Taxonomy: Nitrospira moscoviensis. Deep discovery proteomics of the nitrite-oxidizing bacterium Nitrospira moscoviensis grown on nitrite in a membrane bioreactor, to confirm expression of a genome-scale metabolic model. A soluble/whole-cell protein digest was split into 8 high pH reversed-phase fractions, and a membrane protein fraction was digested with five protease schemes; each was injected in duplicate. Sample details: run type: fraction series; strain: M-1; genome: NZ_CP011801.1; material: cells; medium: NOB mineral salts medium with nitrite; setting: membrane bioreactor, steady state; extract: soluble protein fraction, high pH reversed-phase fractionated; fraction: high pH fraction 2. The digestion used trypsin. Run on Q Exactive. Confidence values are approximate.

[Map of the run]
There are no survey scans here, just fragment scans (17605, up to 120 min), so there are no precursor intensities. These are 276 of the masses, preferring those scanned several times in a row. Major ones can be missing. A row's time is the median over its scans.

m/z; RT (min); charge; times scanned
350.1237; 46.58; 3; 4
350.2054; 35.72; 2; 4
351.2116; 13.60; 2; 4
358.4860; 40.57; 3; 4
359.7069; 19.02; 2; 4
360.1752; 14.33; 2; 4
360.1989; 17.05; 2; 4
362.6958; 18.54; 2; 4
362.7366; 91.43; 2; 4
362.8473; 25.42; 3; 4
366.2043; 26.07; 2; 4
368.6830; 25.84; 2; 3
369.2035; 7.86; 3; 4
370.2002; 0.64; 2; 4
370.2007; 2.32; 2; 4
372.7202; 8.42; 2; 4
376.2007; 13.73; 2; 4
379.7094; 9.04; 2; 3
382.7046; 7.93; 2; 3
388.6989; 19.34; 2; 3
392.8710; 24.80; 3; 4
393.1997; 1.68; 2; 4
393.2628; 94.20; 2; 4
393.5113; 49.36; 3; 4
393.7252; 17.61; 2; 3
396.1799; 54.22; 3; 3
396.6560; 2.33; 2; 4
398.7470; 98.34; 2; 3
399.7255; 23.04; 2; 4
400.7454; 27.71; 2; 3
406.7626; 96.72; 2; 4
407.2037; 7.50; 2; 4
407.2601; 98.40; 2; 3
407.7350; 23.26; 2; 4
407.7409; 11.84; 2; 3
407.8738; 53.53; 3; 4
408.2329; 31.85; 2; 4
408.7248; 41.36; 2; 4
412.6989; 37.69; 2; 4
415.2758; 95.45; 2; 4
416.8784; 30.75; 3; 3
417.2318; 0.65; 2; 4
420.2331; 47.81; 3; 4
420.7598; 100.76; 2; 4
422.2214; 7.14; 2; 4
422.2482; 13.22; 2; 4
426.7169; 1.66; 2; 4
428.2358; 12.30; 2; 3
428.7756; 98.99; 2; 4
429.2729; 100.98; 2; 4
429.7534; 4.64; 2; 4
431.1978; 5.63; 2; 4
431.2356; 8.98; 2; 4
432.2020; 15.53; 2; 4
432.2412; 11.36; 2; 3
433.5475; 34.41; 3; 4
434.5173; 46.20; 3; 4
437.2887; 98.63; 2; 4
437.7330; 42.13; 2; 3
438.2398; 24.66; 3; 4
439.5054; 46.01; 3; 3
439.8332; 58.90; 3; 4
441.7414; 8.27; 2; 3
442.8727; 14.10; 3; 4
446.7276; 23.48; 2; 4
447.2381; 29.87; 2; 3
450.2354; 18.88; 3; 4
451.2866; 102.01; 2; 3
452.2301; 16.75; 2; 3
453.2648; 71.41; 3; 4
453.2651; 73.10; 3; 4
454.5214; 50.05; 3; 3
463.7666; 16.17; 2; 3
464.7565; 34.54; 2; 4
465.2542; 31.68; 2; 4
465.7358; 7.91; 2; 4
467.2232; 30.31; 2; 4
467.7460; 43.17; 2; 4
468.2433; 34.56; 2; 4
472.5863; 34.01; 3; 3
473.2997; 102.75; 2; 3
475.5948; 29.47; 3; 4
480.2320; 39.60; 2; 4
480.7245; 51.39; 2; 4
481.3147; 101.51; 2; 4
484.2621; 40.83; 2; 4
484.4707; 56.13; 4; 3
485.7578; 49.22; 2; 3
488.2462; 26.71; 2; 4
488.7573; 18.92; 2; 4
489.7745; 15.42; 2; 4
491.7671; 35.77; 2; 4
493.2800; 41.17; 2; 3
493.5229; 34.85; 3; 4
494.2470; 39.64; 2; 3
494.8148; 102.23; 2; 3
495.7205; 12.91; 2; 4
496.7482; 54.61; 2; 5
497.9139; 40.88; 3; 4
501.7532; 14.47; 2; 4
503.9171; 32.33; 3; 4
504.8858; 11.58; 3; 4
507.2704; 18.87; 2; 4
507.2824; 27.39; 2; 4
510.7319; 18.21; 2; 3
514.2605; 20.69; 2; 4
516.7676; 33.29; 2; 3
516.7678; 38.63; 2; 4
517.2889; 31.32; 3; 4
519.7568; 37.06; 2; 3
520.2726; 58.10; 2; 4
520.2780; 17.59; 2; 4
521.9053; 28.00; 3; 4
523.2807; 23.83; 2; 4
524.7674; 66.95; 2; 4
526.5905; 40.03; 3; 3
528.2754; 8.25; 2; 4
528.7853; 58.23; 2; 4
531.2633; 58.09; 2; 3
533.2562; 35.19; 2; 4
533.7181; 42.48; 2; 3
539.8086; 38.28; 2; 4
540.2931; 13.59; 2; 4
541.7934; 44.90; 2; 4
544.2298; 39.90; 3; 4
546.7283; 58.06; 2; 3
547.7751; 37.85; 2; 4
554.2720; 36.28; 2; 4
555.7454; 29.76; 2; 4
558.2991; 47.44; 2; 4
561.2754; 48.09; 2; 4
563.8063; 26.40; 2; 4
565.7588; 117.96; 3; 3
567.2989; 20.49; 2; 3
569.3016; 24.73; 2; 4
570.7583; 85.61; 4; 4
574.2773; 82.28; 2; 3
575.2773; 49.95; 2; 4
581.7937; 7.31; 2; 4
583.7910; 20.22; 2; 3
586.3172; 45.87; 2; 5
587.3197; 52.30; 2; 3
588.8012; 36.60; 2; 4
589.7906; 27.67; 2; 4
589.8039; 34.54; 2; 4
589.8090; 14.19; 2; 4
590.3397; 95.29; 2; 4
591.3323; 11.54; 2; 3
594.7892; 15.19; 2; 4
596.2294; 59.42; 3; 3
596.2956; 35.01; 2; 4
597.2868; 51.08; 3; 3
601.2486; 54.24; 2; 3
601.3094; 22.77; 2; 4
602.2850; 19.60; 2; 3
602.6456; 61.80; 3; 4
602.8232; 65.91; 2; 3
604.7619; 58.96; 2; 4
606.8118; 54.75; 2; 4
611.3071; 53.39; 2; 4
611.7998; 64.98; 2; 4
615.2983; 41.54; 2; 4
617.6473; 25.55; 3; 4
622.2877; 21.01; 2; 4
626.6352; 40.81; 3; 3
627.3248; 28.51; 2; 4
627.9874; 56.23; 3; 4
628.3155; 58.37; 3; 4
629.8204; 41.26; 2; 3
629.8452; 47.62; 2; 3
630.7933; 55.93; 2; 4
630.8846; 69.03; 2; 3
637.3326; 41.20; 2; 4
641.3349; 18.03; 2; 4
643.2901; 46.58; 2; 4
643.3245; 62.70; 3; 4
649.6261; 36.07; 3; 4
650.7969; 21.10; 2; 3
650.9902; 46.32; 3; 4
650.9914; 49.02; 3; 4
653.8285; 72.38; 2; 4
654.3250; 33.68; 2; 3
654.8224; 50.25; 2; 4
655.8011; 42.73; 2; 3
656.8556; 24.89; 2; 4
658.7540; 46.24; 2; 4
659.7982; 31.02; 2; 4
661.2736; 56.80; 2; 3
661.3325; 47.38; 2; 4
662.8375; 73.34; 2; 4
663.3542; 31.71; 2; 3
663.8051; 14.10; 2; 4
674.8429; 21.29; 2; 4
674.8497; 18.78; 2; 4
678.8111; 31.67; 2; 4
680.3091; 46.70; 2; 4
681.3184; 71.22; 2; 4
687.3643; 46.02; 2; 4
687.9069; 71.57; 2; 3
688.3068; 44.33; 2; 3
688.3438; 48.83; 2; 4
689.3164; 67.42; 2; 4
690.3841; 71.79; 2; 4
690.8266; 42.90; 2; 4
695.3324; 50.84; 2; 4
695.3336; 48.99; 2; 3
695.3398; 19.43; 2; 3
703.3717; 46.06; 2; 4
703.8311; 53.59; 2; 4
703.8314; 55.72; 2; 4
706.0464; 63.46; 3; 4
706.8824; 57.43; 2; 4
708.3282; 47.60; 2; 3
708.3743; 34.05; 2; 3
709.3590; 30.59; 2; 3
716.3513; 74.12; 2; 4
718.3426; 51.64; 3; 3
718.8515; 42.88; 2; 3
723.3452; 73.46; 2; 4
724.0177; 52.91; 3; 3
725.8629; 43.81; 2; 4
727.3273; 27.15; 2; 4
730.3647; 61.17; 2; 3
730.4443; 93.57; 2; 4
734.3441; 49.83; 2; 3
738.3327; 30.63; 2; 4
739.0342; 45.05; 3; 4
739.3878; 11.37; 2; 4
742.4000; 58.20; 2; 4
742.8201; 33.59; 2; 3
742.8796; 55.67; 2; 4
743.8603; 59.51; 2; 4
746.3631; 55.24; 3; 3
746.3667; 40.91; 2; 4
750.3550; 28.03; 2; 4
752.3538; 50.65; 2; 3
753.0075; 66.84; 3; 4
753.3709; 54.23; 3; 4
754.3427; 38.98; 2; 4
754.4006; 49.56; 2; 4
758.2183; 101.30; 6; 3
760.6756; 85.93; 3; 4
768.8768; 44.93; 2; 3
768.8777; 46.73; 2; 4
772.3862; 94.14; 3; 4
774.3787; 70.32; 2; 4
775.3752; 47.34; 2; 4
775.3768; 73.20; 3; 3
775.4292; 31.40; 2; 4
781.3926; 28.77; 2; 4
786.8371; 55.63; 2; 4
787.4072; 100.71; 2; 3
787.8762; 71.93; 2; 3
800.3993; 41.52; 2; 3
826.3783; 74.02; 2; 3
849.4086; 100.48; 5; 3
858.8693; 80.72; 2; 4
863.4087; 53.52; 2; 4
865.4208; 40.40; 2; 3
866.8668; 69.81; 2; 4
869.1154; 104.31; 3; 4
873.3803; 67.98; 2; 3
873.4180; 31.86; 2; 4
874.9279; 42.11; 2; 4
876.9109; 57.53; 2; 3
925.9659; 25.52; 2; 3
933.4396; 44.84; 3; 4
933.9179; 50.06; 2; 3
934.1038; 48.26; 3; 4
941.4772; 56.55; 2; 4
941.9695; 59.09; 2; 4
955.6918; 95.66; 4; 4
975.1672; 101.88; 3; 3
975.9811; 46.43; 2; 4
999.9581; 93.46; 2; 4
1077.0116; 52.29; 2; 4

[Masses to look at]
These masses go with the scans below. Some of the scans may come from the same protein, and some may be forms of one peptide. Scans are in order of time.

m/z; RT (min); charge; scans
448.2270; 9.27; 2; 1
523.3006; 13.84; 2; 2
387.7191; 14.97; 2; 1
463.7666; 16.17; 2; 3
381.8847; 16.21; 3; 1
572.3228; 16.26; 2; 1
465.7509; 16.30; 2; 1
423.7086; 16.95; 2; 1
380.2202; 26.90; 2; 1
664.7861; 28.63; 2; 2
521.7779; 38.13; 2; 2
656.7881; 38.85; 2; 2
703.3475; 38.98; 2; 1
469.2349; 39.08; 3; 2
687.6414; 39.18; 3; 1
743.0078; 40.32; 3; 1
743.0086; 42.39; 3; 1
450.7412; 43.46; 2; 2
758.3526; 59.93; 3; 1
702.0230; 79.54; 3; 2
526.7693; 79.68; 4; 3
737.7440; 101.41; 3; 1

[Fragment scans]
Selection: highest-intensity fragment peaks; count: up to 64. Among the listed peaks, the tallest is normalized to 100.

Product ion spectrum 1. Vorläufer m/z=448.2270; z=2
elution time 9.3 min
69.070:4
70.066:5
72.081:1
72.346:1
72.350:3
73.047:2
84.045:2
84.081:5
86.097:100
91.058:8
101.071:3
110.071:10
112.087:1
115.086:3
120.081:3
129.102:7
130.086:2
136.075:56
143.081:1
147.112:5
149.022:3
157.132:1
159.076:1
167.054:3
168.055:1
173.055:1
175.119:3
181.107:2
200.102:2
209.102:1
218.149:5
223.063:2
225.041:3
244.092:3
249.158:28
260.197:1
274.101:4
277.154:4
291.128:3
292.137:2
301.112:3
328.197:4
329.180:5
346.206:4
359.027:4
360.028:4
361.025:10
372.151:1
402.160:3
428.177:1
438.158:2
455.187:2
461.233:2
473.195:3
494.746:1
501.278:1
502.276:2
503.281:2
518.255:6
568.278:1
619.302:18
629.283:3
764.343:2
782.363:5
First choice: IYTGDQAK
Estimated confidence: very strong, 99%
Source protein: Putative Signal peptide peptidase SppA (NITMOv2_3323, A0A0K2GFI8)
Fragment annotation:
69.070:4 = none
70.066:5 = none
72.081:1 = none
72.346:1 = none
72.350:3 = none
73.047:2 = none
84.045:2 = Imm-Q-NH3
84.081:5 = Imm-K-NH3
86.097:100 = Imm-L/I
91.058:8 = none
101.071:3 = Imm-Q
110.071:10 = none
112.087:1 = none
115.086:3 = none
120.081:3 = none
129.102:7 = y1-H2O
130.086:2 = y1-NH3
136.075:56 = Imm-Y
143.081:1 = none
147.112:5 = y1
149.022:3 = none
157.132:1 = none
159.076:1 = int. TG
167.054:3 = none
168.055:1 = none
173.055:1 = int. GD
175.119:3 = none
181.107:2 = none
200.102:2 = int. QA
209.102:1 = none
218.149:5 = y2
223.063:2 = none
225.041:3 = none
244.092:3 = int. DQ
249.158:28 = a2
260.197:1 = none
274.101:4 = int. TGD
277.154:4 = b2
291.128:3 = none
292.137:2 = none
301.112:3 = int. GDQ
328.197:4 = y3-H2O
329.180:5 = y3-NH3
346.206:4 = y3
359.027:4 = none
360.028:4 = none
361.025:10 = none
372.151:1 = int. GDQA
402.160:3 = int. TGDQ
428.177:1 = none
438.158:2 = none
455.187:2 = none
461.233:2 = y4
473.195:3 = none
494.746:1 = none
501.278:1 = none
502.276:2 = none
503.281:2 = none
518.255:6 = y5
568.278:1 = none
619.302:18 = y6
629.283:3 = none
764.343:2 = none
782.363:5 = y7

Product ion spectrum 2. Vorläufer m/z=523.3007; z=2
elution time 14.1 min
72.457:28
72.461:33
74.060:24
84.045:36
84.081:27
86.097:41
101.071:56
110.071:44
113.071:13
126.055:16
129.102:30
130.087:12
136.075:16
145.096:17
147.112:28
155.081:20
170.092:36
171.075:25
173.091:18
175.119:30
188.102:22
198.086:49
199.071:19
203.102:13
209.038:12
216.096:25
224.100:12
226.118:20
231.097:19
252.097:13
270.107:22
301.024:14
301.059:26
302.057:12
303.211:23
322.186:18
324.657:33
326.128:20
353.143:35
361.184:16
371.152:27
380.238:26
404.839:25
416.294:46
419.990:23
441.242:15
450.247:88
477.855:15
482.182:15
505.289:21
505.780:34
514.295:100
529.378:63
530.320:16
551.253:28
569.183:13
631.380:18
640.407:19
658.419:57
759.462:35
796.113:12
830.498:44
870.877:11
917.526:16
First choice: QSATEIIRK
Estimated confidence: very strong, 99%
Source protein: HEAT repeat domain-containing protein (NITMOv2_4495, A0A0K2GJ17)
Fragment annotation:
72.457:28 = none
72.461:33 = none
74.060:24 = Imm-T
84.045:36 = Imm-E-H2O
84.081:27 = Imm-K-NH3
86.097:41 = Imm-L/I
101.071:56 = a1
110.071:44 = none
113.071:13 = none
126.055:16 = none
129.102:30 = y1-H2O
130.087:12 = y1-NH3
136.075:16 = none
145.096:17 = int. AT-CO
147.112:28 = y1
155.081:20 = int. AT-H2O
170.092:36 = none
171.075:25 = none
173.091:18 = int. AT
175.119:30 = none
188.102:22 = a2
198.086:49 = b2-H2O
199.071:19 = b2-NH3
203.102:13 = int. TE-CO
209.038:12 = none
216.096:25 = b2
224.100:12 = none
226.118:20 = none
231.097:19 = int. TE
252.097:13 = none
270.107:22 = b3-NH3
301.024:14 = none
301.059:26 = none
302.057:12 = none
303.211:23 = y2
322.186:18 = none
324.657:33 = none
326.128:20 = none
353.143:35 = none
361.184:16 = none
371.152:27 = b4-NH3
380.238:26 = y6 2+
404.839:25 = none
416.294:46 = y3
419.990:23 = none
441.242:15 = b8-H2O 2+
450.247:88 = b8 2+
477.855:15 = none
482.182:15 = none
505.289:21 = none
505.780:34 = none
514.295:100 = parent-H2O 2+
529.378:63 = y4
530.320:16 = none
551.253:28 = none
569.183:13 = none
631.380:18 = none
640.407:19 = y5-H2O
658.419:57 = y5
759.462:35 = y6
796.113:12 = none
830.498:44 = y7
870.877:11 = none
917.526:16 = y8

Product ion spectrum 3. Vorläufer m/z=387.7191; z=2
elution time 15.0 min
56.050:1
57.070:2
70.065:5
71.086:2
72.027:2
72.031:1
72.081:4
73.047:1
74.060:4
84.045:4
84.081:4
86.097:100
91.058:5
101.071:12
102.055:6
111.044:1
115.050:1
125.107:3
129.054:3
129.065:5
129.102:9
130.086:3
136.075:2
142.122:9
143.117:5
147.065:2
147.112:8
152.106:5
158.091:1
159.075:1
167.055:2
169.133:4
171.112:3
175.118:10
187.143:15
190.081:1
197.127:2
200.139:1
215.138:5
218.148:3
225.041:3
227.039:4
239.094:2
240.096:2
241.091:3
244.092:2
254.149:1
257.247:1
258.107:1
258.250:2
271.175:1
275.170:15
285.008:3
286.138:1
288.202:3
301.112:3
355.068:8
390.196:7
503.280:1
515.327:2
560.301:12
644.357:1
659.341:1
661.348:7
First choice: LTGIDGAK
Estimated confidence: very strong, 99%
Source protein: 3-hydroxyacyl-[acyl-carrier-protein] dehydratase FabZ (fabZ, A0A0K2GGH0)
Fragment annotation:
56.050:1 = none
57.070:2 = none
70.065:5 = none
71.086:2 = none
72.027:2 = none
72.031:1 = none
72.081:4 = none
73.047:1 = none
74.060:4 = Imm-T
84.045:4 = none
84.081:4 = Imm-K-NH3
86.097:100 = Imm-L/I
91.058:5 = none
101.071:12 = int. GA-CO
102.055:6 = none
111.044:1 = none
115.050:1 = none
125.107:3 = none
129.054:3 = none
129.065:5 = int. GA
129.102:9 = y1-H2O
130.086:3 = y1-NH3
136.075:2 = none
142.122:9 = none
143.117:5 = int. GI-CO
147.065:2 = none
147.112:8 = y1
152.106:5 = none
158.091:1 = none
159.075:1 = int. TG
167.055:2 = none
169.133:4 = none
171.112:3 = int. GI
175.118:10 = none
187.143:15 = a2
190.081:1 = none
197.127:2 = b2-H2O
200.139:1 = y2-H2O
215.138:5 = b2
218.148:3 = y2
225.041:3 = none
227.039:4 = none
239.094:2 = none
240.096:2 = none
241.091:3 = none
244.092:2 = int. DGA
254.149:1 = b3-H2O
257.247:1 = none
258.107:1 = none
258.250:2 = none
271.175:1 = none
275.170:15 = y3
285.008:3 = none
286.138:1 = int. GID
288.202:3 = none
301.112:3 = none
355.068:8 = none
390.196:7 = y4
503.280:1 = y5
515.327:2 = none
560.301:12 = y6
644.357:1 = none
659.341:1 = none
661.348:7 = y7

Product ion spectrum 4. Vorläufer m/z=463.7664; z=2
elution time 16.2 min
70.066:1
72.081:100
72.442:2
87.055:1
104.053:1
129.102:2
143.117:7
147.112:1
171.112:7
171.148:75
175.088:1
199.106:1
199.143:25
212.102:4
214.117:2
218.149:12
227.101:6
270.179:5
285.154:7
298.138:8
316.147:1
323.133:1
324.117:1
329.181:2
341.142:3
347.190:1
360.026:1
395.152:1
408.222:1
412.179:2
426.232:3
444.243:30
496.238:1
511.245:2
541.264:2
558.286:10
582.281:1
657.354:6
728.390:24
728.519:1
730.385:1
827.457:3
First choice: VVAVNPEAK
Estimated confidence: very strong, 99%
Source protein: HEAT repeat domain-containing protein (NITMOv2_4495, A0A0K2GJ17)
Fragment annotation:
70.066:1 = Imm-P
72.081:100 = Imm-V
72.442:2 = none
87.055:1 = Imm-N
104.053:1 = none
129.102:2 = y1-H2O
143.117:7 = int. VA-CO
147.112:1 = y1
171.112:7 = int. VA
171.148:75 = a2
175.088:1 = none
199.106:1 = int. PE-CO
199.143:25 = b2
212.102:4 = int. NP
214.117:2 = int. VN
218.149:12 = y2
227.101:6 = int. PE
270.179:5 = b3
285.154:7 = int. AVN
298.138:8 = int. PEA
316.147:1 = none
323.133:1 = int. NPE-H2O
324.117:1 = none
329.181:2 = y6 2+
341.142:3 = int. NPE
347.190:1 = y3
360.026:1 = none
395.152:1 = none
408.222:1 = none
412.179:2 = int. NPEA
426.232:3 = y4-H2O
444.243:30 = y4
496.238:1 = none
511.245:2 = none
541.264:2 = y5-NH3
558.286:10 = y5
582.281:1 = none
657.354:6 = y6
728.390:24 = y7
728.519:1 = none
730.385:1 = none
827.457:3 = y8

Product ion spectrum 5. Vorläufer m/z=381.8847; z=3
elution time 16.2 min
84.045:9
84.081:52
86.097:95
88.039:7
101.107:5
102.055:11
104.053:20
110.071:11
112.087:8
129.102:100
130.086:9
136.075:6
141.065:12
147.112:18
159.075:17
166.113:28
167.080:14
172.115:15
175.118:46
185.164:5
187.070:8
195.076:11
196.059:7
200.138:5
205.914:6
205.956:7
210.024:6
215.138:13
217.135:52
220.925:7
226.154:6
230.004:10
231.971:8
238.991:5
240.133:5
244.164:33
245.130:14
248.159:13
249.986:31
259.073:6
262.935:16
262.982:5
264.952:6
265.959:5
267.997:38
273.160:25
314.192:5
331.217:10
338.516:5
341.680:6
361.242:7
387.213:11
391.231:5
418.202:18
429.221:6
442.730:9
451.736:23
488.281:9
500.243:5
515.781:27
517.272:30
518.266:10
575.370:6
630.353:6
First choice: IKELDVDRR
Estimated confidence: very strong, 99%
Source protein: 3-hydroxyacyl-[acyl-carrier-protein] dehydratase FabZ (fabZ, A0A0K2GGH0)
Fragment annotation:
84.045:9 = Imm-E-H2O
84.081:52 = Imm-K-NH3
86.097:95 = Imm-L/I
88.039:7 = Imm-D
101.107:5 = Imm-K
102.055:11 = Imm-E
104.053:20 = none
110.071:11 = none
112.087:8 = Imm-R-NH3
129.102:100 = none
130.086:9 = none
136.075:6 = none
141.065:12 = none
147.112:18 = none
159.075:17 = none
166.113:28 = y2 2+
167.080:14 = none
172.115:15 = none
175.118:46 = y1
185.164:5 = none
187.070:8 = none
195.076:11 = none
196.059:7 = none
200.138:5 = none
205.914:6 = none
205.956:7 = none
210.024:6 = none
215.138:13 = none
217.135:52 = none
220.925:7 = none
226.154:6 = none
230.004:10 = none
231.971:8 = none
238.991:5 = none
240.133:5 = none
244.164:33 = none
245.130:14 = none
248.159:13 = none
249.986:31 = none
259.073:6 = none
262.935:16 = none
262.982:5 = none
264.952:6 = none
265.959:5 = none
267.997:38 = none
273.160:25 = y4 2+
314.192:5 = y2-NH3
331.217:10 = y2
338.516:5 = none
341.680:6 = none
361.242:7 = none
387.213:11 = y6 2+
391.231:5 = none
418.202:18 = none
429.221:6 = y3-NH3
442.730:9 = y7-H2O 2+
451.736:23 = y7 2+
488.281:9 = none
500.243:5 = none
515.781:27 = y8 2+
517.272:30 = none
518.266:10 = none
575.370:6 = none
630.353:6 = none

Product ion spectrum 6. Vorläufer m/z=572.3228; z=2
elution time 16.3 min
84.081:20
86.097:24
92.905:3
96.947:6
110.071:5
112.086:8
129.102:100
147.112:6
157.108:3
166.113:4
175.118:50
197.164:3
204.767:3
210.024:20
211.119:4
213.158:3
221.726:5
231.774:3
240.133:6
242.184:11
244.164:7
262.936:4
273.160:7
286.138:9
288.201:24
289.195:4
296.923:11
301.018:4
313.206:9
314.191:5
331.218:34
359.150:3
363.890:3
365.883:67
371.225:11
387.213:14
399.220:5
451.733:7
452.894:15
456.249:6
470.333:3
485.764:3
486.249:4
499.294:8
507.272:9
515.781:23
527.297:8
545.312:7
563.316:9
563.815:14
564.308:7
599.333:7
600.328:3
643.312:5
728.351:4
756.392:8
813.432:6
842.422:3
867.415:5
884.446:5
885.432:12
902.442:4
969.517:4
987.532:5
The same neutral mass as scan 5, in a different charge state and at about the same time. The peaks in common include that scan's y1, y2, y4 2+, y6 2+, y7 2+ and y8 2+.
First choice: IKELDVDRR
Estimated confidence: very strong, 98%
Source protein: 3-hydroxyacyl-[acyl-carrier-protein] dehydratase FabZ (fabZ, A0A0K2GGH0)
Fragment annotation:
84.081:20 = Imm-K-NH3
86.097:24 = Imm-L/I
92.905:3 = none
96.947:6 = none
110.071:5 = none
112.086:8 = Imm-R-NH3
129.102:100 = none
147.112:6 = none
157.108:3 = y1-H2O
166.113:4 = none
175.118:50 = y1
197.164:3 = none
204.767:3 = none
210.024:20 = none
211.119:4 = none
213.158:3 = none
221.726:5 = none
231.774:3 = none
240.133:6 = none
242.184:11 = b2
244.164:7 = none
262.936:4 = none
273.160:7 = y4 2+
286.138:9 = none
288.201:24 = none
289.195:4 = none
296.923:11 = none
301.018:4 = none
313.206:9 = y2-H2O
314.191:5 = y2-NH3
331.218:34 = y2
359.150:3 = none
363.890:3 = none
365.883:67 = none
371.225:11 = b3
387.213:14 = y6 2+
399.220:5 = none
451.733:7 = y7 2+
452.894:15 = none
456.249:6 = none
470.333:3 = none
485.764:3 = none
486.249:4 = int. KELD
499.294:8 = none
507.272:9 = y8-NH3 2+
515.781:23 = y8 2+
527.297:8 = y4-H2O
545.312:7 = y4
563.316:9 = parent-H2O 2+
563.815:14 = parent-NH3 2+
564.308:7 = none
599.333:7 = b5
600.328:3 = none
643.312:5 = y5-NH3
728.351:4 = none
756.392:8 = y6-NH3
813.432:6 = b7
842.422:3 = none
867.415:5 = none
884.446:5 = y7-H2O
885.432:12 = y7-NH3
902.442:4 = none
969.517:4 = none
987.532:5 = none

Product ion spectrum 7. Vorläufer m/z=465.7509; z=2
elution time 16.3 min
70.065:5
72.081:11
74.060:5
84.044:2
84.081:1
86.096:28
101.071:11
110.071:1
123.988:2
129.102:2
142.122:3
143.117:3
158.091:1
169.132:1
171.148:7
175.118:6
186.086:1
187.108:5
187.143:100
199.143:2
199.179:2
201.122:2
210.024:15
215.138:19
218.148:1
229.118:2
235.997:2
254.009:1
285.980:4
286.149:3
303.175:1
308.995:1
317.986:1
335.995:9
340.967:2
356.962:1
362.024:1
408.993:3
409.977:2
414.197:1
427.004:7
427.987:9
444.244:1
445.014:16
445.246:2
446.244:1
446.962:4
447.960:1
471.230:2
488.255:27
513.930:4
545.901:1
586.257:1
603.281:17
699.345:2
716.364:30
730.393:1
First choice: TIIDGQQR
Estimated confidence: very strong, 99%
Source protein: DUF262 domain-containing protein (NITMOv2_3340, A0A0K2GFJ8)
Fragment annotation:
70.065:5 = none
72.081:11 = none
74.060:5 = a1
84.044:2 = Imm-Q-NH3
84.081:1 = none
86.096:28 = Imm-L/I
101.071:11 = Imm-Q
110.071:1 = none
123.988:2 = none
129.102:2 = none
142.122:3 = none
143.117:3 = none
158.091:1 = y1-NH3
169.132:1 = none
171.148:7 = none
175.118:6 = y1
186.086:1 = int. GQ
187.108:5 = none
187.143:100 = a2
199.143:2 = none
199.179:2 = none
201.122:2 = int. ID-CO
210.024:15 = none
215.138:19 = b2
218.148:1 = none
229.118:2 = int. ID
235.997:2 = none
254.009:1 = none
285.980:4 = none
286.149:3 = y2-NH3
303.175:1 = y2
308.995:1 = none
317.986:1 = none
335.995:9 = none
340.967:2 = none
356.962:1 = none
362.024:1 = none
408.993:3 = none
409.977:2 = none
414.197:1 = int. IDGQ
427.004:7 = none
427.987:9 = none
444.244:1 = none
445.014:16 = none
445.246:2 = none
446.244:1 = none
446.962:4 = none
447.960:1 = none
471.230:2 = y4-NH3
488.255:27 = y4
513.930:4 = none
545.901:1 = none
586.257:1 = y5-NH3
603.281:17 = y5
699.345:2 = none
716.364:30 = y6
730.393:1 = none

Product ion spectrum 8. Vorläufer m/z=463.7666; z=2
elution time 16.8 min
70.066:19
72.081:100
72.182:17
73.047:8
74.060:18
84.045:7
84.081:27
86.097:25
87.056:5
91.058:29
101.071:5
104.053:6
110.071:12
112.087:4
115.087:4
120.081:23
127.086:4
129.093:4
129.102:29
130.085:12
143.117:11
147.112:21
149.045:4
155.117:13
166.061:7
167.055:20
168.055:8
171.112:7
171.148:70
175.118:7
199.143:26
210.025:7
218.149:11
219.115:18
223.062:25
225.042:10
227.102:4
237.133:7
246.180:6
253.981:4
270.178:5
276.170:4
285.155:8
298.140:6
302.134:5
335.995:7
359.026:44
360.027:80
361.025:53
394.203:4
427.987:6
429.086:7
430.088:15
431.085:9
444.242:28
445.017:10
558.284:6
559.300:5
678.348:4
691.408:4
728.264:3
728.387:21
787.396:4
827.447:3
Same precursor as scan 4. Shared peaks include that scan's b2, b3, y1, y2, y4, y5, y7 and y8.
First choice: VVAVNPEAK
Estimated confidence: very strong, 99%
Source protein: HEAT repeat domain-containing protein (NITMOv2_4495, A0A0K2GJ17)
Fragment annotation:
70.066:19 = Imm-P
72.081:100 = Imm-V
72.182:17 = none
73.047:8 = none
74.060:18 = none
84.045:7 = Imm-E-H2O
84.081:27 = Imm-K-NH3
86.097:25 = none
87.056:5 = Imm-N
91.058:29 = none
101.071:5 = none
104.053:6 = none
110.071:12 = none
112.087:4 = none
115.087:4 = none
120.081:23 = none
127.086:4 = none
129.093:4 = none
129.102:29 = y1-H2O
130.085:12 = y1-NH3
143.117:11 = none
147.112:21 = y1
149.045:4 = none
155.117:13 = none
166.061:7 = none
167.055:20 = none
168.055:8 = none
171.112:7 = none
171.148:70 = a2
175.118:7 = none
199.143:26 = b2
210.025:7 = none
218.149:11 = y2
219.115:18 = none
223.062:25 = none
225.042:10 = none
227.102:4 = none
237.133:7 = none
246.180:6 = none
253.981:4 = none
270.178:5 = b3
276.170:4 = none
285.155:8 = int. AVN
298.140:6 = int. PEA
302.134:5 = none
335.995:7 = none
359.026:44 = none
360.027:80 = none
361.025:53 = none
394.203:4 = none
427.987:6 = none
429.086:7 = none
430.088:15 = none
431.085:9 = none
444.242:28 = y4
445.017:10 = none
558.284:6 = y5
559.300:5 = none
678.348:4 = none
691.408:4 = none
728.264:3 = none
728.387:21 = y7
787.396:4 = none
827.447:3 = y8

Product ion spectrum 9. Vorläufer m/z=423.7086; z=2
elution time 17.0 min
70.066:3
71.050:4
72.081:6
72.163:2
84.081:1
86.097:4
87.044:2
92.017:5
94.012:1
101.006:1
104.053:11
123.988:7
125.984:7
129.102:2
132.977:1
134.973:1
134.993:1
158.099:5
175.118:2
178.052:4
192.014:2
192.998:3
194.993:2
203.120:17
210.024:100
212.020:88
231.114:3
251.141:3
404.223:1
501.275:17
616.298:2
First choice: MVDPATGR
Estimated confidence: very strong, 99%
Source protein: Pyrophosphate--fructose 6-phosphate 1-phosphotransferase (pfp, A0A0K2GGX4)
Fragment annotation:
70.066:3 = Imm-P
71.050:4 = none
72.081:6 = Imm-V
72.163:2 = none
84.081:1 = none
86.097:4 = none
87.044:2 = none
92.017:5 = none
94.012:1 = none
101.006:1 = none
104.053:11 = Imm-M
123.988:7 = none
125.984:7 = none
129.102:2 = none
132.977:1 = none
134.973:1 = none
134.993:1 = none
158.099:5 = none
175.118:2 = y1
178.052:4 = none
192.014:2 = none
192.998:3 = none
194.993:2 = none
203.120:17 = a2
210.024:100 = none
212.020:88 = none
231.114:3 = b2
251.141:3 = y5 2+
404.223:1 = y4
501.275:17 = y5
616.298:2 = y6

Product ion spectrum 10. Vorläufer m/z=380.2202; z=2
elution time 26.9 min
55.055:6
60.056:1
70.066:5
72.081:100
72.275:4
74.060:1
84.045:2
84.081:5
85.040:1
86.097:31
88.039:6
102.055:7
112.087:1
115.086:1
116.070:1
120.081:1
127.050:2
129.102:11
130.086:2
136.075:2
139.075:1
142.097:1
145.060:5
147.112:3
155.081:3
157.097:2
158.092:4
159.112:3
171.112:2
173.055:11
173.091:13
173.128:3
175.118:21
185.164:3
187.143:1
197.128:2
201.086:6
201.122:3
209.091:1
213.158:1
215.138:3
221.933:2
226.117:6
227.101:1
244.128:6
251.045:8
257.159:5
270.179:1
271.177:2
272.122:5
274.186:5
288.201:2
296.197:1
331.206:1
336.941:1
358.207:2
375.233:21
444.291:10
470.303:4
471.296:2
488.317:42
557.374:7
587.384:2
First choice: SDLGVIR
Estimated confidence: strong, 95%
Source protein: D-alanine-D-alanine ligase (ddlA, A0A0K2G793)
Fragment annotation:
55.055:6 = none
60.056:1 = none
70.066:5 = none
72.081:100 = Imm-V
72.275:4 = none
74.060:1 = none
84.045:2 = none
84.081:5 = none
85.040:1 = none
86.097:31 = Imm-L/I
88.039:6 = Imm-D
102.055:7 = none
112.087:1 = Imm-R-NH3
115.086:1 = none
116.070:1 = none
120.081:1 = none
127.050:2 = none
129.102:11 = int. GV-CO
130.086:2 = none
136.075:2 = none
139.075:1 = none
142.097:1 = none
145.060:5 = none
147.112:3 = none
155.081:3 = none
157.097:2 = int. GV
158.092:4 = y1-NH3
159.112:3 = none
171.112:2 = int. LG
173.055:11 = none
173.091:13 = none
173.128:3 = none
175.118:21 = y1
185.164:3 = int. VI-CO
187.143:1 = none
197.128:2 = none
201.086:6 = none
201.122:3 = none
209.091:1 = none
213.158:1 = int. VI
215.138:3 = none
221.933:2 = none
226.117:6 = none
227.101:1 = none
244.128:6 = none
251.045:8 = none
257.159:5 = none
270.179:1 = int. LGV
271.177:2 = y2-NH3
272.122:5 = none
274.186:5 = none
288.201:2 = y2
296.197:1 = none
331.206:1 = none
336.941:1 = none
358.207:2 = none
375.233:21 = none
444.291:10 = y4
470.303:4 = none
471.296:2 = none
488.317:42 = none
557.374:7 = y5
587.384:2 = none

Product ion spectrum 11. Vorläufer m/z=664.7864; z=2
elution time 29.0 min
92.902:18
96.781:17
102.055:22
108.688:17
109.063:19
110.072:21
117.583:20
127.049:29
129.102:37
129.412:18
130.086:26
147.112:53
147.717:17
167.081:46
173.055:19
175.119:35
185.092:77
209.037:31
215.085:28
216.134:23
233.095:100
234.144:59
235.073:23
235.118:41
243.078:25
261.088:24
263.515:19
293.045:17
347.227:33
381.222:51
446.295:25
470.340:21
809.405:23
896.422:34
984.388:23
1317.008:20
First choice: EMGDSESM[Oxidation]VISK
Estimated confidence: very strong, 99%
Source protein: Large ribosomal subunit protein uL22 (rplV, A0A0K2G9U8)
Fragment annotation:
92.902:18 = none
96.781:17 = none
102.055:22 = a1
108.688:17 = none
109.063:19 = none
110.072:21 = none
117.583:20 = none
127.049:29 = none
129.102:37 = y1-H2O
129.412:18 = none
130.086:26 = y1-NH3
147.112:53 = y1
147.717:17 = none
167.081:46 = none
173.055:19 = int. GD
175.119:35 = none
185.092:77 = none
209.037:31 = none
215.085:28 = none
216.134:23 = y2-H2O
233.095:100 = a2
234.144:59 = y2
235.073:23 = int. SM[Oxidation]
235.118:41 = none
243.078:25 = b2-H2O
261.088:24 = b2
263.515:19 = none
293.045:17 = none
347.227:33 = y3
381.222:51 = none
446.295:25 = y4
470.340:21 = none
809.405:23 = y7
896.422:34 = y8
984.388:23 = none
1317.008:20 = none

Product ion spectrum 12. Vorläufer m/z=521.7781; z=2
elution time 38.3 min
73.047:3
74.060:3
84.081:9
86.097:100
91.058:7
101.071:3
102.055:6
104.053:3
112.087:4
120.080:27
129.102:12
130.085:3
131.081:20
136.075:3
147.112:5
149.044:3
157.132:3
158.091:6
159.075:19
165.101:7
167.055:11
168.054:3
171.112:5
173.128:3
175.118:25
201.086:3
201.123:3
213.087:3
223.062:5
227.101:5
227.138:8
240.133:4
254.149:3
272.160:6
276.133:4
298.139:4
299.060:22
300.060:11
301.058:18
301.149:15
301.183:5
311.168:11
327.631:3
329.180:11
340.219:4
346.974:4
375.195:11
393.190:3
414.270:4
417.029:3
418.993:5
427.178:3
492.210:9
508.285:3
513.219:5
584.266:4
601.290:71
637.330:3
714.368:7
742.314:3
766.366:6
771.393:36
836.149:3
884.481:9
First choice: SALGLPEAER
Estimated confidence: very strong, 99%
Source protein: Phosphoenolpyruvate synthase (ppsA, A0A0K2G7D9)
Fragment annotation:
73.047:3 = none
74.060:3 = none
84.081:9 = none
86.097:100 = Imm-L/I
91.058:7 = none
101.071:3 = none
102.055:6 = Imm-E
104.053:3 = none
112.087:4 = Imm-R-NH3
120.080:27 = none
129.102:12 = none
130.085:3 = none
131.081:20 = a2
136.075:3 = none
147.112:5 = none
149.044:3 = none
157.132:3 = none
158.091:6 = y1-NH3
159.075:19 = b2
165.101:7 = none
167.055:11 = none
168.054:3 = none
171.112:5 = int. LG
173.128:3 = none
175.118:25 = y1
201.086:3 = int. EA
201.123:3 = none
213.087:3 = none
223.062:5 = none
227.101:5 = int. PE
227.138:8 = none
240.133:4 = none
254.149:3 = b3-H2O
272.160:6 = b3
276.133:4 = none
298.139:4 = int. PEA
299.060:22 = none
300.060:11 = none
301.058:18 = none
301.149:15 = y5 2+
301.183:5 = a4
311.168:11 = b4-H2O
327.631:3 = none
329.180:11 = b4
340.219:4 = none
346.974:4 = none
375.195:11 = y3
393.190:3 = none
414.270:4 = none
417.029:3 = none
418.993:5 = none
427.178:3 = int. PEAE
492.210:9 = none
508.285:3 = none
513.219:5 = none
584.266:4 = y5-NH3
601.290:71 = y5
637.330:3 = none
714.368:7 = y6
742.314:3 = none
766.366:6 = none
771.393:36 = y7
836.149:3 = none
884.481:9 = y8

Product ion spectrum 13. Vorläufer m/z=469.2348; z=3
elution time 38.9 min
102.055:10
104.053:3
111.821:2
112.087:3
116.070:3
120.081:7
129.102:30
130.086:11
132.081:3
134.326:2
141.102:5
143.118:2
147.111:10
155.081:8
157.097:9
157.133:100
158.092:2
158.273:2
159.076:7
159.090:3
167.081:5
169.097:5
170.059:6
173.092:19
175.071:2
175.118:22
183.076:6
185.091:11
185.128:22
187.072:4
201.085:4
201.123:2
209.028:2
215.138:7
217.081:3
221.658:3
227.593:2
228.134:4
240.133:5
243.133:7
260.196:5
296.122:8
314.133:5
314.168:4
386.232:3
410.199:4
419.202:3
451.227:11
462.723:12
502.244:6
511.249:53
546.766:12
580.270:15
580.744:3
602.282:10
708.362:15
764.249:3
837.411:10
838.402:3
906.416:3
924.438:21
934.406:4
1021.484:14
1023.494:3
First choice: ALEAPSEKEFER
Estimated confidence: very strong, 99%
Source protein: Chemotaxis methyl-accepting receptor HlyB-like 4HB MCP domain-containing protein (NITMOv2_4295, A0A0K2GJ58)
Fragment annotation:
102.055:10 = Imm-E
104.053:3 = none
111.821:2 = none
112.087:3 = Imm-R-NH3
116.070:3 = none
120.081:7 = Imm-F
129.102:30 = none
130.086:11 = none
132.081:3 = none
134.326:2 = none
141.102:5 = int. AP-CO
143.118:2 = none
147.111:10 = none
155.081:8 = none
157.097:9 = int. PS-CO
157.133:100 = a2
158.092:2 = y1-NH3
158.273:2 = none
159.076:7 = none
159.090:3 = none
167.081:5 = int. PS-H2O
169.097:5 = int. AP
170.059:6 = none
173.092:19 = int. EA-CO
175.071:2 = none
175.118:22 = y1
183.076:6 = int. EA-H2O
185.091:11 = int. PS
185.128:22 = b2
187.072:4 = none
201.085:4 = int. EA
201.123:2 = none
209.028:2 = none
215.138:7 = int. LE-CO
217.081:3 = int. SE
221.658:3 = none
227.593:2 = none
228.134:4 = none
240.133:5 = none
243.133:7 = int. LE
260.196:5 = none
296.122:8 = int. PSE-H2O
314.133:5 = int. PSE
314.168:4 = b3
386.232:3 = none
410.199:4 = y6-H2O 2+
419.202:3 = y6 2+
451.227:11 = y3
462.723:12 = y7 2+
502.244:6 = y8-H2O 2+
511.249:53 = y8 2+
546.766:12 = y9 2+
580.270:15 = y4
580.744:3 = none
602.282:10 = y10-H2O 2+
708.362:15 = y5
764.249:3 = none
837.411:10 = y6
838.402:3 = none
906.416:3 = none
924.438:21 = y7
934.406:4 = none
1021.484:14 = y8
1023.494:3 = none

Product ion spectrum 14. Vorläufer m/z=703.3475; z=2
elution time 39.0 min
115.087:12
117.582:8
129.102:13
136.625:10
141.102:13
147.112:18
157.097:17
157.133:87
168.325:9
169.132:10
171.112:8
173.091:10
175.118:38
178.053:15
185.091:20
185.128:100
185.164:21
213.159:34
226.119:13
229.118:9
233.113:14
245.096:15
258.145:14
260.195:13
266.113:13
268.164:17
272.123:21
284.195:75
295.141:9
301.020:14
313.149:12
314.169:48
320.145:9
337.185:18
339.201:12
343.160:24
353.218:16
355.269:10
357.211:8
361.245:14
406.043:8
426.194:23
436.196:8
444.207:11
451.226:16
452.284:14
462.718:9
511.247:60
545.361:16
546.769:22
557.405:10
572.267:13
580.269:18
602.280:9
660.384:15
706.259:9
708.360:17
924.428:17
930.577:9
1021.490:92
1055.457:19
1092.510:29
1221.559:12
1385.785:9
Same neutral mass as scan 13, at another charge and at about the same time. Recurring here: that scan's y3, y4, y5, y7, y7 2+, y8, y8 2+ and y9 2+.
First choice: ALEAPSEKEFER
Estimated confidence: very strong, 99%
Source protein: Chemotaxis methyl-accepting receptor HlyB-like 4HB MCP domain-containing protein (NITMOv2_4295, A0A0K2GJ58)
Fragment annotation:
115.087:12 = none
117.582:8 = none
129.102:13 = none
136.625:10 = none
141.102:13 = none
147.112:18 = none
157.097:17 = int. PS-CO
157.133:87 = a2
168.325:9 = none
169.132:10 = none
171.112:8 = none
173.091:10 = none
175.118:38 = y1
178.053:15 = none
185.091:20 = int. PS
185.128:100 = b2
185.164:21 = none
213.159:34 = none
226.119:13 = none
229.118:9 = none
233.113:14 = none
245.096:15 = none
258.145:14 = int. EK
260.195:13 = none
266.113:13 = none
268.164:17 = none
272.123:21 = none
284.195:75 = none
295.141:9 = none
301.020:14 = none
313.149:12 = none
314.169:48 = b3
320.145:9 = none
337.185:18 = none
339.201:12 = none
343.160:24 = none
353.218:16 = none
355.269:10 = none
357.211:8 = none
361.245:14 = none
406.043:8 = none
426.194:23 = none
436.196:8 = none
444.207:11 = none
451.226:16 = y3
452.284:14 = none
462.718:9 = y7 2+
511.247:60 = y8 2+
545.361:16 = none
546.769:22 = y9 2+
557.405:10 = none
572.267:13 = none
580.269:18 = y4
602.280:9 = y10-H2O 2+
660.384:15 = none
706.259:9 = none
708.360:17 = y5
924.428:17 = y7
930.577:9 = none
1021.490:92 = y8
1055.457:19 = none
1092.510:29 = y9
1221.559:12 = y10
1385.785:9 = none

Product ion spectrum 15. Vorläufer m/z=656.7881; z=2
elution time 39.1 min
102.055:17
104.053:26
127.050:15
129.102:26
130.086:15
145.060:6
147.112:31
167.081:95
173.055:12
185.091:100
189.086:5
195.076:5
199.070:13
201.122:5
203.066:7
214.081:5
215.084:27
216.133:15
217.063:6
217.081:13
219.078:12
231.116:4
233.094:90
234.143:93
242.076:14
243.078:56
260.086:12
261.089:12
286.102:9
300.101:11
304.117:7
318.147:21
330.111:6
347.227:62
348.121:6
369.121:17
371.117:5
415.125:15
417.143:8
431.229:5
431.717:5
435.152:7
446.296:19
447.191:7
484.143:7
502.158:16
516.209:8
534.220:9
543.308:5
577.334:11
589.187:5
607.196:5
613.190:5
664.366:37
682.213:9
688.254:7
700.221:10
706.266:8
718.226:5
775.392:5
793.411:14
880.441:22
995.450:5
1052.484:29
Compared with scan 11, this peptide measures about 16.00 Da lighter. Shared peaks include scan 11's b2, y1, y2, y3 and y4. Moved by the same mass: that scan's y7 to 793.411, y8 to 880.441.
First choice: EMGDSESMVISK
Estimated confidence: very strong, 99%
Source protein: Large ribosomal subunit protein uL22 (rplV, A0A0K2G9U8)
Fragment annotation:
102.055:17 = a1
104.053:26 = Imm-M
127.050:15 = none
129.102:26 = y1-H2O
130.086:15 = y1-NH3
145.060:6 = int. GD-CO
147.112:31 = y1
167.081:95 = none
173.055:12 = int. GD
185.091:100 = none
189.086:5 = int. SE-CO
195.076:5 = none
199.070:13 = int. SE-H2O
201.122:5 = int. IS
203.066:7 = int. DS
214.081:5 = none
215.084:27 = none
216.133:15 = y2-H2O
217.063:6 = none
217.081:13 = int. SE
219.078:12 = int. SM
231.116:4 = int. MV
233.094:90 = a2
234.143:93 = y2
242.076:14 = int. GDS-H2O
243.078:56 = b2-H2O
260.086:12 = int. GDS
261.089:12 = b2
286.102:9 = none
300.101:11 = b3-H2O
304.117:7 = none
318.147:21 = int. SMV
330.111:6 = int. ESM-H2O
347.227:62 = y3
348.121:6 = int. ESM
369.121:17 = none
371.117:5 = none
415.125:15 = b4-H2O
417.143:8 = none
431.229:5 = int. SMVI
431.717:5 = y8-H2O 2+
435.152:7 = int. SESM
446.296:19 = y4
447.191:7 = int. ESMV
484.143:7 = none
502.158:16 = b5-H2O
516.209:8 = none
534.220:9 = none
543.308:5 = none
577.334:11 = y5
589.187:5 = none
607.196:5 = none
613.190:5 = none
664.366:37 = y6
682.213:9 = none
688.254:7 = none
700.221:10 = none
706.266:8 = none
718.226:5 = b7-H2O
775.392:5 = y7-H2O
793.411:14 = y7
880.441:22 = y8
995.450:5 = none
1052.484:29 = y10

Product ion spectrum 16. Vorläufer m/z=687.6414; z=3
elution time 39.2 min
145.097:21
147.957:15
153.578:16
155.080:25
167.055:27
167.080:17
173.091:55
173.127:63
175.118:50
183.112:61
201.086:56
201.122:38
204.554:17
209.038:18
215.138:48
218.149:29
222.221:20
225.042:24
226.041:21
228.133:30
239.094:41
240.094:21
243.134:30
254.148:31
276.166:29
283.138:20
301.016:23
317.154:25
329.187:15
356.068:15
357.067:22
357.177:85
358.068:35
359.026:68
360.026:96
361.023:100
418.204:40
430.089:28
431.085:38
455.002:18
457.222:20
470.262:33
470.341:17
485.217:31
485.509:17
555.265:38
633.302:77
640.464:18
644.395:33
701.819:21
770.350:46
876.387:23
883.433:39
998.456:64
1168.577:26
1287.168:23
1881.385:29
First choice: VTAEEESM[Oxidation]GLDLSQHNER
Estimated confidence: very strong, 99%
Source protein: Ammonium transporter (amtB, A0A0K2G9S4)
Fragment annotation:
145.097:21 = none
147.957:15 = none
153.578:16 = none
155.080:25 = none
167.055:27 = none
167.080:17 = none
173.091:55 = none
173.127:63 = a2
175.118:50 = y1
183.112:61 = b2-H2O
201.086:56 = none
201.122:38 = b2
204.554:17 = none
209.038:18 = none
215.138:48 = none
218.149:29 = none
222.221:20 = none
225.042:24 = none
226.041:21 = none
228.133:30 = none
239.094:41 = none
240.094:21 = none
243.134:30 = none
254.148:31 = b3-H2O
276.166:29 = none
283.138:20 = none
301.016:23 = none
317.154:25 = none
329.187:15 = none
356.068:15 = none
357.067:22 = none
357.177:85 = none
358.068:35 = none
359.026:68 = none
360.026:96 = none
361.023:100 = none
418.204:40 = y3
430.089:28 = none
431.085:38 = none
455.002:18 = none
457.222:20 = none
470.262:33 = none
470.341:17 = none
485.217:31 = none
485.509:17 = none
555.265:38 = y4
633.302:77 = none
640.464:18 = none
644.395:33 = none
701.819:21 = y12 2+
770.350:46 = y6
876.387:23 = none
883.433:39 = y7
998.456:64 = y8
1168.577:26 = y10
1287.168:23 = none
1881.385:29 = none

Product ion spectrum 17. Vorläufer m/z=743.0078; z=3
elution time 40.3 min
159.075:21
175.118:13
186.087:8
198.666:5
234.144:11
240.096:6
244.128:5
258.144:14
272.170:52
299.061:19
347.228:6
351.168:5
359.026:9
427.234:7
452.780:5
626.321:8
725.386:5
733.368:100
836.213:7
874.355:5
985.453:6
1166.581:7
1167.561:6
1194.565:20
First choice: SAVANAEQKEM[Oxidation]GDSESMVISK
Estimated confidence: very weak, 35%
Other contenders: SAVANAEQKEMGDSESM[Oxidation]VISK, very weak, 25%; something unlisted, weak, 40%
Positional isomers that this scan does not fully resolve.
Source protein: Large ribosomal subunit protein uL22 (rplV, A0A0K2G9U8), if the peptide is right
Fragment annotation (best match):
159.075:21 = b2
175.118:13 = none
186.087:8 = none
198.666:5 = none
234.144:11 = y2
240.096:6 = none
244.128:5 = none
258.144:14 = b3
272.170:52 = none
299.061:19 = none
347.228:6 = y3
351.168:5 = none
359.026:9 = none
427.234:7 = none
452.780:5 = none
626.321:8 = none
725.386:5 = none
733.368:100 = none
836.213:7 = none
874.355:5 = none
985.453:6 = y18 2+
1166.581:7 = none
1167.561:6 = none
1194.565:20 = none

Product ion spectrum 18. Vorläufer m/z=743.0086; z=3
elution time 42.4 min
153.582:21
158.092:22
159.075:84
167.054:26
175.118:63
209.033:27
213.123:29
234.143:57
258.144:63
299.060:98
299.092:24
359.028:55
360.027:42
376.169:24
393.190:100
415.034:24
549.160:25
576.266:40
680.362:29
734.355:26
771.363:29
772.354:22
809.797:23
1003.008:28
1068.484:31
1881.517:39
First choice: SAVANAEQKEMGDSESM[Oxidation]VISK
Estimated confidence: strong, 90%
Source protein: Large ribosomal subunit protein uL22 (rplV, A0A0K2G9U8)
Fragment annotation:
153.582:21 = none
158.092:22 = none
159.075:84 = b2
167.054:26 = none
175.118:63 = none
209.033:27 = none
213.123:29 = none
234.143:57 = y2
258.144:63 = b3
299.060:98 = none
299.092:24 = none
359.028:55 = none
360.027:42 = none
376.169:24 = none
393.190:100 = none
415.034:24 = none
549.160:25 = none
576.266:40 = none
680.362:29 = y6
734.355:26 = none
771.363:29 = b8
772.354:22 = none
809.797:23 = none
1003.008:28 = none
1068.484:31 = y10
1881.517:39 = none

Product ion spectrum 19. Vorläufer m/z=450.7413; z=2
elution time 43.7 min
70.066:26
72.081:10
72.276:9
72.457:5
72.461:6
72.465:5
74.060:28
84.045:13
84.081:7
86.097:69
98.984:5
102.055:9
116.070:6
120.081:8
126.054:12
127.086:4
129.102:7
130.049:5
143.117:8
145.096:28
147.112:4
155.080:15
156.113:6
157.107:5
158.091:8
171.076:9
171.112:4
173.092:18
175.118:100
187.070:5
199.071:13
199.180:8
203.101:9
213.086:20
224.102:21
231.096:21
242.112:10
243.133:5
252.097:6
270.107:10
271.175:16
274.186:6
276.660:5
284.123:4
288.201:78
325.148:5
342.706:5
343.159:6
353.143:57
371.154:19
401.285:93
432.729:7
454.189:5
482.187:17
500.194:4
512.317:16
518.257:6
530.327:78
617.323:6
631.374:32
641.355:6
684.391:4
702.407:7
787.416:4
First choice: [Gln->pyro-Glu]-QSATEIIR
Estimated confidence: very strong, 99%
Source protein: HEAT repeat domain-containing protein (NITMOv2_4495, A0A0K2GJ17)
Fragment annotation:
70.066:26 = none
72.081:10 = none
72.276:9 = none
72.457:5 = none
72.461:6 = none
72.465:5 = none
74.060:28 = Imm-T
84.045:13 = a1
84.081:7 = none
86.097:69 = Imm-L/I
98.984:5 = none
102.055:9 = Imm-E
116.070:6 = none
120.081:8 = none
126.054:12 = none
127.086:4 = none
129.102:7 = none
130.049:5 = none
143.117:8 = none
145.096:28 = int. AT-CO
147.112:4 = none
155.080:15 = int. AT-H2O
156.113:6 = none
157.107:5 = y1-H2O
158.091:8 = y1-NH3
171.076:9 = a2
171.112:4 = none
173.092:18 = int. AT
175.118:100 = y1
187.070:5 = none
199.071:13 = b2
199.180:8 = none
203.101:9 = int. TE-CO
213.086:20 = int. TE-H2O
224.102:21 = none
231.096:21 = int. TE
242.112:10 = a3
243.133:5 = int. EI
252.097:6 = b3-H2O
270.107:10 = b3
271.175:16 = y2-NH3
274.186:6 = none
276.660:5 = none
284.123:4 = none
288.201:78 = y2
325.148:5 = none
342.706:5 = y6-H2O 2+
343.159:6 = a4
353.143:57 = b4-H2O
371.154:19 = b4
401.285:93 = y3
432.729:7 = none
454.189:5 = none
482.187:17 = b5-H2O
500.194:4 = b5
512.317:16 = y4-H2O
518.257:6 = none
530.327:78 = y4
617.323:6 = none
631.374:32 = y5
641.355:6 = none
684.391:4 = none
702.407:7 = y6
787.416:4 = none

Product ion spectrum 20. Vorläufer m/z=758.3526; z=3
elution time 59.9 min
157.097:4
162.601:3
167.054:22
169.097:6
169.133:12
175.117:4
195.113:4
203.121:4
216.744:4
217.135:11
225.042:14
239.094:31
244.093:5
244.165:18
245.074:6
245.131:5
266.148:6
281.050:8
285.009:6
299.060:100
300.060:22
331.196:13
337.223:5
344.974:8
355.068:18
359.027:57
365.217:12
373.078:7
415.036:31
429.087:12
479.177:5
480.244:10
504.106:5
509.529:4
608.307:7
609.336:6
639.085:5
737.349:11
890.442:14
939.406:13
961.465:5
First choice: IMPPAVDQESDEASTEELSPK
Estimated confidence: strong, 90%
Source protein: Arginine--tRNA ligase (argS, A0A0K2GGE3)
Fragment annotation:
157.097:4 = y3-H2O 2+
162.601:3 = none
167.054:22 = none
169.097:6 = none
169.133:12 = none
175.117:4 = none
195.113:4 = none
203.121:4 = none
216.744:4 = none
217.135:11 = a2
225.042:14 = none
239.094:31 = none
244.093:5 = none
244.165:18 = y2
245.074:6 = none
245.131:5 = b2
266.148:6 = none
281.050:8 = none
285.009:6 = none
299.060:100 = none
300.060:22 = none
331.196:13 = y3
337.223:5 = none
344.974:8 = none
355.068:18 = none
359.027:57 = none
365.217:12 = none
373.078:7 = none
415.036:31 = none
429.087:12 = none
479.177:5 = none
480.244:10 = none
504.106:5 = none
509.529:4 = none
608.307:7 = none
609.336:6 = b6
639.085:5 = none
737.349:11 = none
890.442:14 = y8
939.406:13 = none
961.465:5 = none

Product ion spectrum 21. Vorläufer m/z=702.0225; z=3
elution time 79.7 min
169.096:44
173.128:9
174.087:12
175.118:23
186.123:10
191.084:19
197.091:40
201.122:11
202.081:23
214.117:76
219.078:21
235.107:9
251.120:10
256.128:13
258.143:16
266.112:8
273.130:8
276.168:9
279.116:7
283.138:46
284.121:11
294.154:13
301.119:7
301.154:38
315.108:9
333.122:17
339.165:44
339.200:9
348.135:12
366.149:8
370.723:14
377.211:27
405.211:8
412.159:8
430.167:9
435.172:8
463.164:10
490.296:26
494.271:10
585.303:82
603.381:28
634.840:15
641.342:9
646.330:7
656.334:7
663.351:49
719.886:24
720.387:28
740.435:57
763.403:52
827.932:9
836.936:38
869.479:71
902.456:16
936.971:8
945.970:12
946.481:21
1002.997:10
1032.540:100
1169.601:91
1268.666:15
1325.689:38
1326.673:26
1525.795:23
First choice: VNSMFSLGVHYEHLLTTR
Estimated confidence: very strong, 99%
Source protein: Uncharacterized protein (NITMOv2_1266, A0A0K2G9Z6)
Fragment annotation:
169.096:44 = none
173.128:9 = int. SL-CO
174.087:12 = int. NS-CO
175.118:23 = y1
186.123:10 = a2
191.084:19 = int. SM-CO
197.091:40 = b2-NH3
201.122:11 = int. SL
202.081:23 = int. NS
214.117:76 = b2
219.078:21 = int. SM
235.107:9 = int. FS
251.120:10 = int. MF-CO
256.128:13 = none
258.143:16 = int. SLG
266.112:8 = none
273.130:8 = none
276.168:9 = y2
279.116:7 = int. MF
283.138:46 = b3-H2O
284.121:11 = b3-NH3
294.154:13 = int. GVH
301.119:7 = none
301.154:38 = none
315.108:9 = int. NSM-H2O
333.122:17 = int. NSM
339.165:44 = none
339.200:9 = none
348.135:12 = int. SMF-H2O
366.149:8 = int. SMF
370.723:14 = y6 2+
377.211:27 = y3
405.211:8 = int. FSLG
412.159:8 = int. HYE-H2O
430.167:9 = int. HYE
435.172:8 = none
463.164:10 = none
490.296:26 = y4
494.271:10 = none
585.303:82 = y9 2+
603.381:28 = y5
634.840:15 = y10 2+
641.342:9 = none
646.330:7 = none
656.334:7 = none
663.351:49 = y11 2+
719.886:24 = y12 2+
720.387:28 = y12 2+ isotope
740.435:57 = y6
763.403:52 = y13 2+
827.932:9 = y14-H2O 2+
836.936:38 = y14 2+
869.479:71 = y7
902.456:16 = y15 2+
936.971:8 = y16-H2O 2+
945.970:12 = y16 2+
946.481:21 = none
1002.997:10 = y17 2+
1032.540:100 = y8
1169.601:91 = y9
1268.666:15 = y10
1325.689:38 = y11
1326.673:26 = none
1525.795:23 = y13

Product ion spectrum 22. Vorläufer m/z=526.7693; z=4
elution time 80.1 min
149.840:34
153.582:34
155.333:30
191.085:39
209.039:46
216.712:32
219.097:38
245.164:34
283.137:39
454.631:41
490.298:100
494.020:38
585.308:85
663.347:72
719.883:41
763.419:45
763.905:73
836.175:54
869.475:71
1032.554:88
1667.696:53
Same neutral mass as scan 21, in a different charge state and at about the same time. The peaks in common include that scan's y4, y7, y8, y9 2+, y11 2+, y12 2+ and y13 2+.
First choice: VNSMFSLGVHYEHLLTTR
Estimated confidence: strong, 90%
Source protein: Uncharacterized protein (NITMOv2_1266, A0A0K2G9Z6)
Fragment annotation:
149.840:34 = none
153.582:34 = none
155.333:30 = none
191.085:39 = none
209.039:46 = none
216.712:32 = none
219.097:38 = none
245.164:34 = none
283.137:39 = b3-H2O
454.631:41 = none
490.298:100 = y4
494.020:38 = none
585.308:85 = y9 2+
663.347:72 = y11 2+
719.883:41 = y12 2+
763.419:45 = y13 2+
763.905:73 = none
836.175:54 = none
869.475:71 = y7
1032.554:88 = y8
1667.696:53 = none

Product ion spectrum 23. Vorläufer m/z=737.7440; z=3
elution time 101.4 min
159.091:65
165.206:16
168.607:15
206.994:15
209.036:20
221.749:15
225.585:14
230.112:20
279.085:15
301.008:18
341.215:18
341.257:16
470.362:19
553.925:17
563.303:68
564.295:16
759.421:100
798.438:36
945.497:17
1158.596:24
First choice: TQEVIQVIIEIWPVPPGHR
Estimated confidence: strong, 90%
Source protein: DUF262 domain-containing protein (NITMOv2_3340, A0A0K2GFJ8)
Fragment annotation:
159.091:65 = Imm-W
165.206:16 = none
168.607:15 = none
206.994:15 = none
209.036:20 = none
221.749:15 = none
225.585:14 = none
230.112:20 = b2
279.085:15 = none
301.008:18 = none
341.215:18 = int. VIQ
341.257:16 = none
470.362:19 = none
553.925:17 = none
563.303:68 = y5
564.295:16 = none
759.421:100 = y7
798.438:36 = b7
945.497:17 = y8
1158.596:24 = none

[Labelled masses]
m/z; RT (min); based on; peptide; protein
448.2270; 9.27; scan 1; IYTGDQAK; Putative Signal peptide peptidase SppA (A0A0K2GFI8)
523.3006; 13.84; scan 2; QSATEIIRK; HEAT repeat domain-containing protein (A0A0K2GJ17)
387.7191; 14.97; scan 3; LTGIDGAK; fabZ
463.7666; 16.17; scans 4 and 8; VVAVNPEAK; HEAT repeat domain-containing protein (A0A0K2GJ17)
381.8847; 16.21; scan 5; IKELDVDRR; fabZ
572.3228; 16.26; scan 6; IKELDVDRR; fabZ
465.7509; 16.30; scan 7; TIIDGQQR; DUF262 domain-containing protein (A0A0K2GFJ8)
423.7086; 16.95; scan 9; MVDPATGR; pfp
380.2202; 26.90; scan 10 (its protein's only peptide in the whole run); SDLGVIR; ddlA (rests on one peptide)
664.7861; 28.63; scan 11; EMGDSESM[Oxidation]VISK; rplV
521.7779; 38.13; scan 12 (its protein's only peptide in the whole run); SALGLPEAER; ppsA (rests on one peptide)
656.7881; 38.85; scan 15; EMGDSESMVISK; rplV
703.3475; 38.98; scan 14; ALEAPSEKEFER; Chemotaxis methyl-accepting receptor HlyB-like 4HB MCP domain-containing protein (A0A0K2GJ58)
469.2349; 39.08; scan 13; ALEAPSEKEFER; Chemotaxis methyl-accepting receptor HlyB-like 4HB MCP domain-containing protein (A0A0K2GJ58)
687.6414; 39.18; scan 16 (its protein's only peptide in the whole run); VTAEEESM[Oxidation]GLDLSQHNER; amtB (rests on one peptide)
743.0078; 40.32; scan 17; SAVANAEQKEM[Oxidation]GDSESMVISK (only a guess); rplV, if the peptide is right
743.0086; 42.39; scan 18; SAVANAEQKEMGDSESM[Oxidation]VISK; rplV
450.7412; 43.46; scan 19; [Gln->pyro-Glu]-QSATEIIR; HEAT repeat domain-containing protein (A0A0K2GJ17)
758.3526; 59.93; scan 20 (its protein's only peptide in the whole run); IMPPAVDQESDEASTEELSPK; argS (rests on one peptide)
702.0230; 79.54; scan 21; VNSMFSLGVHYEHLLTTR; Uncharacterized protein (A0A0K2G9Z6)
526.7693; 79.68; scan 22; VNSMFSLGVHYEHLLTTR; Uncharacterized protein (A0A0K2G9Z6)
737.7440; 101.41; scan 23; TQEVIQVIIEIWPVPPGHR; DUF262 domain-containing protein (A0A0K2GFJ8)

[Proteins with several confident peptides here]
- Scans 2, 4, 8 and 19: 3 peptides of HEAT repeat domain-containing protein (NITMOv2_4495, A0A0K2GJ17). These scans cover residues 30-38 and 178-186 of its 235 residues.
- Scans 3, 5 and 6: 2 peptides of 3-hydroxyacyl-[acyl-carrier-protein] dehydratase FabZ (fabZ, A0A0K2GGH0). These scans cover residues 22-30 and 85-92 of its 144 residues.
- Scans 7 and 23: 2 peptides of DUF262 domain-containing protein (NITMOv2_3340, A0A0K2GFJ8). These scans cover residues 81-88 and 595-613 of its 731 residues.
- Scans 11, 15 and 18: 2 peptides of Large ribosomal subunit protein uL22 (rplV, A0A0K2G9U8). These scans cover residues 54-74 of its 118 residues. Scan 17 may belong here too.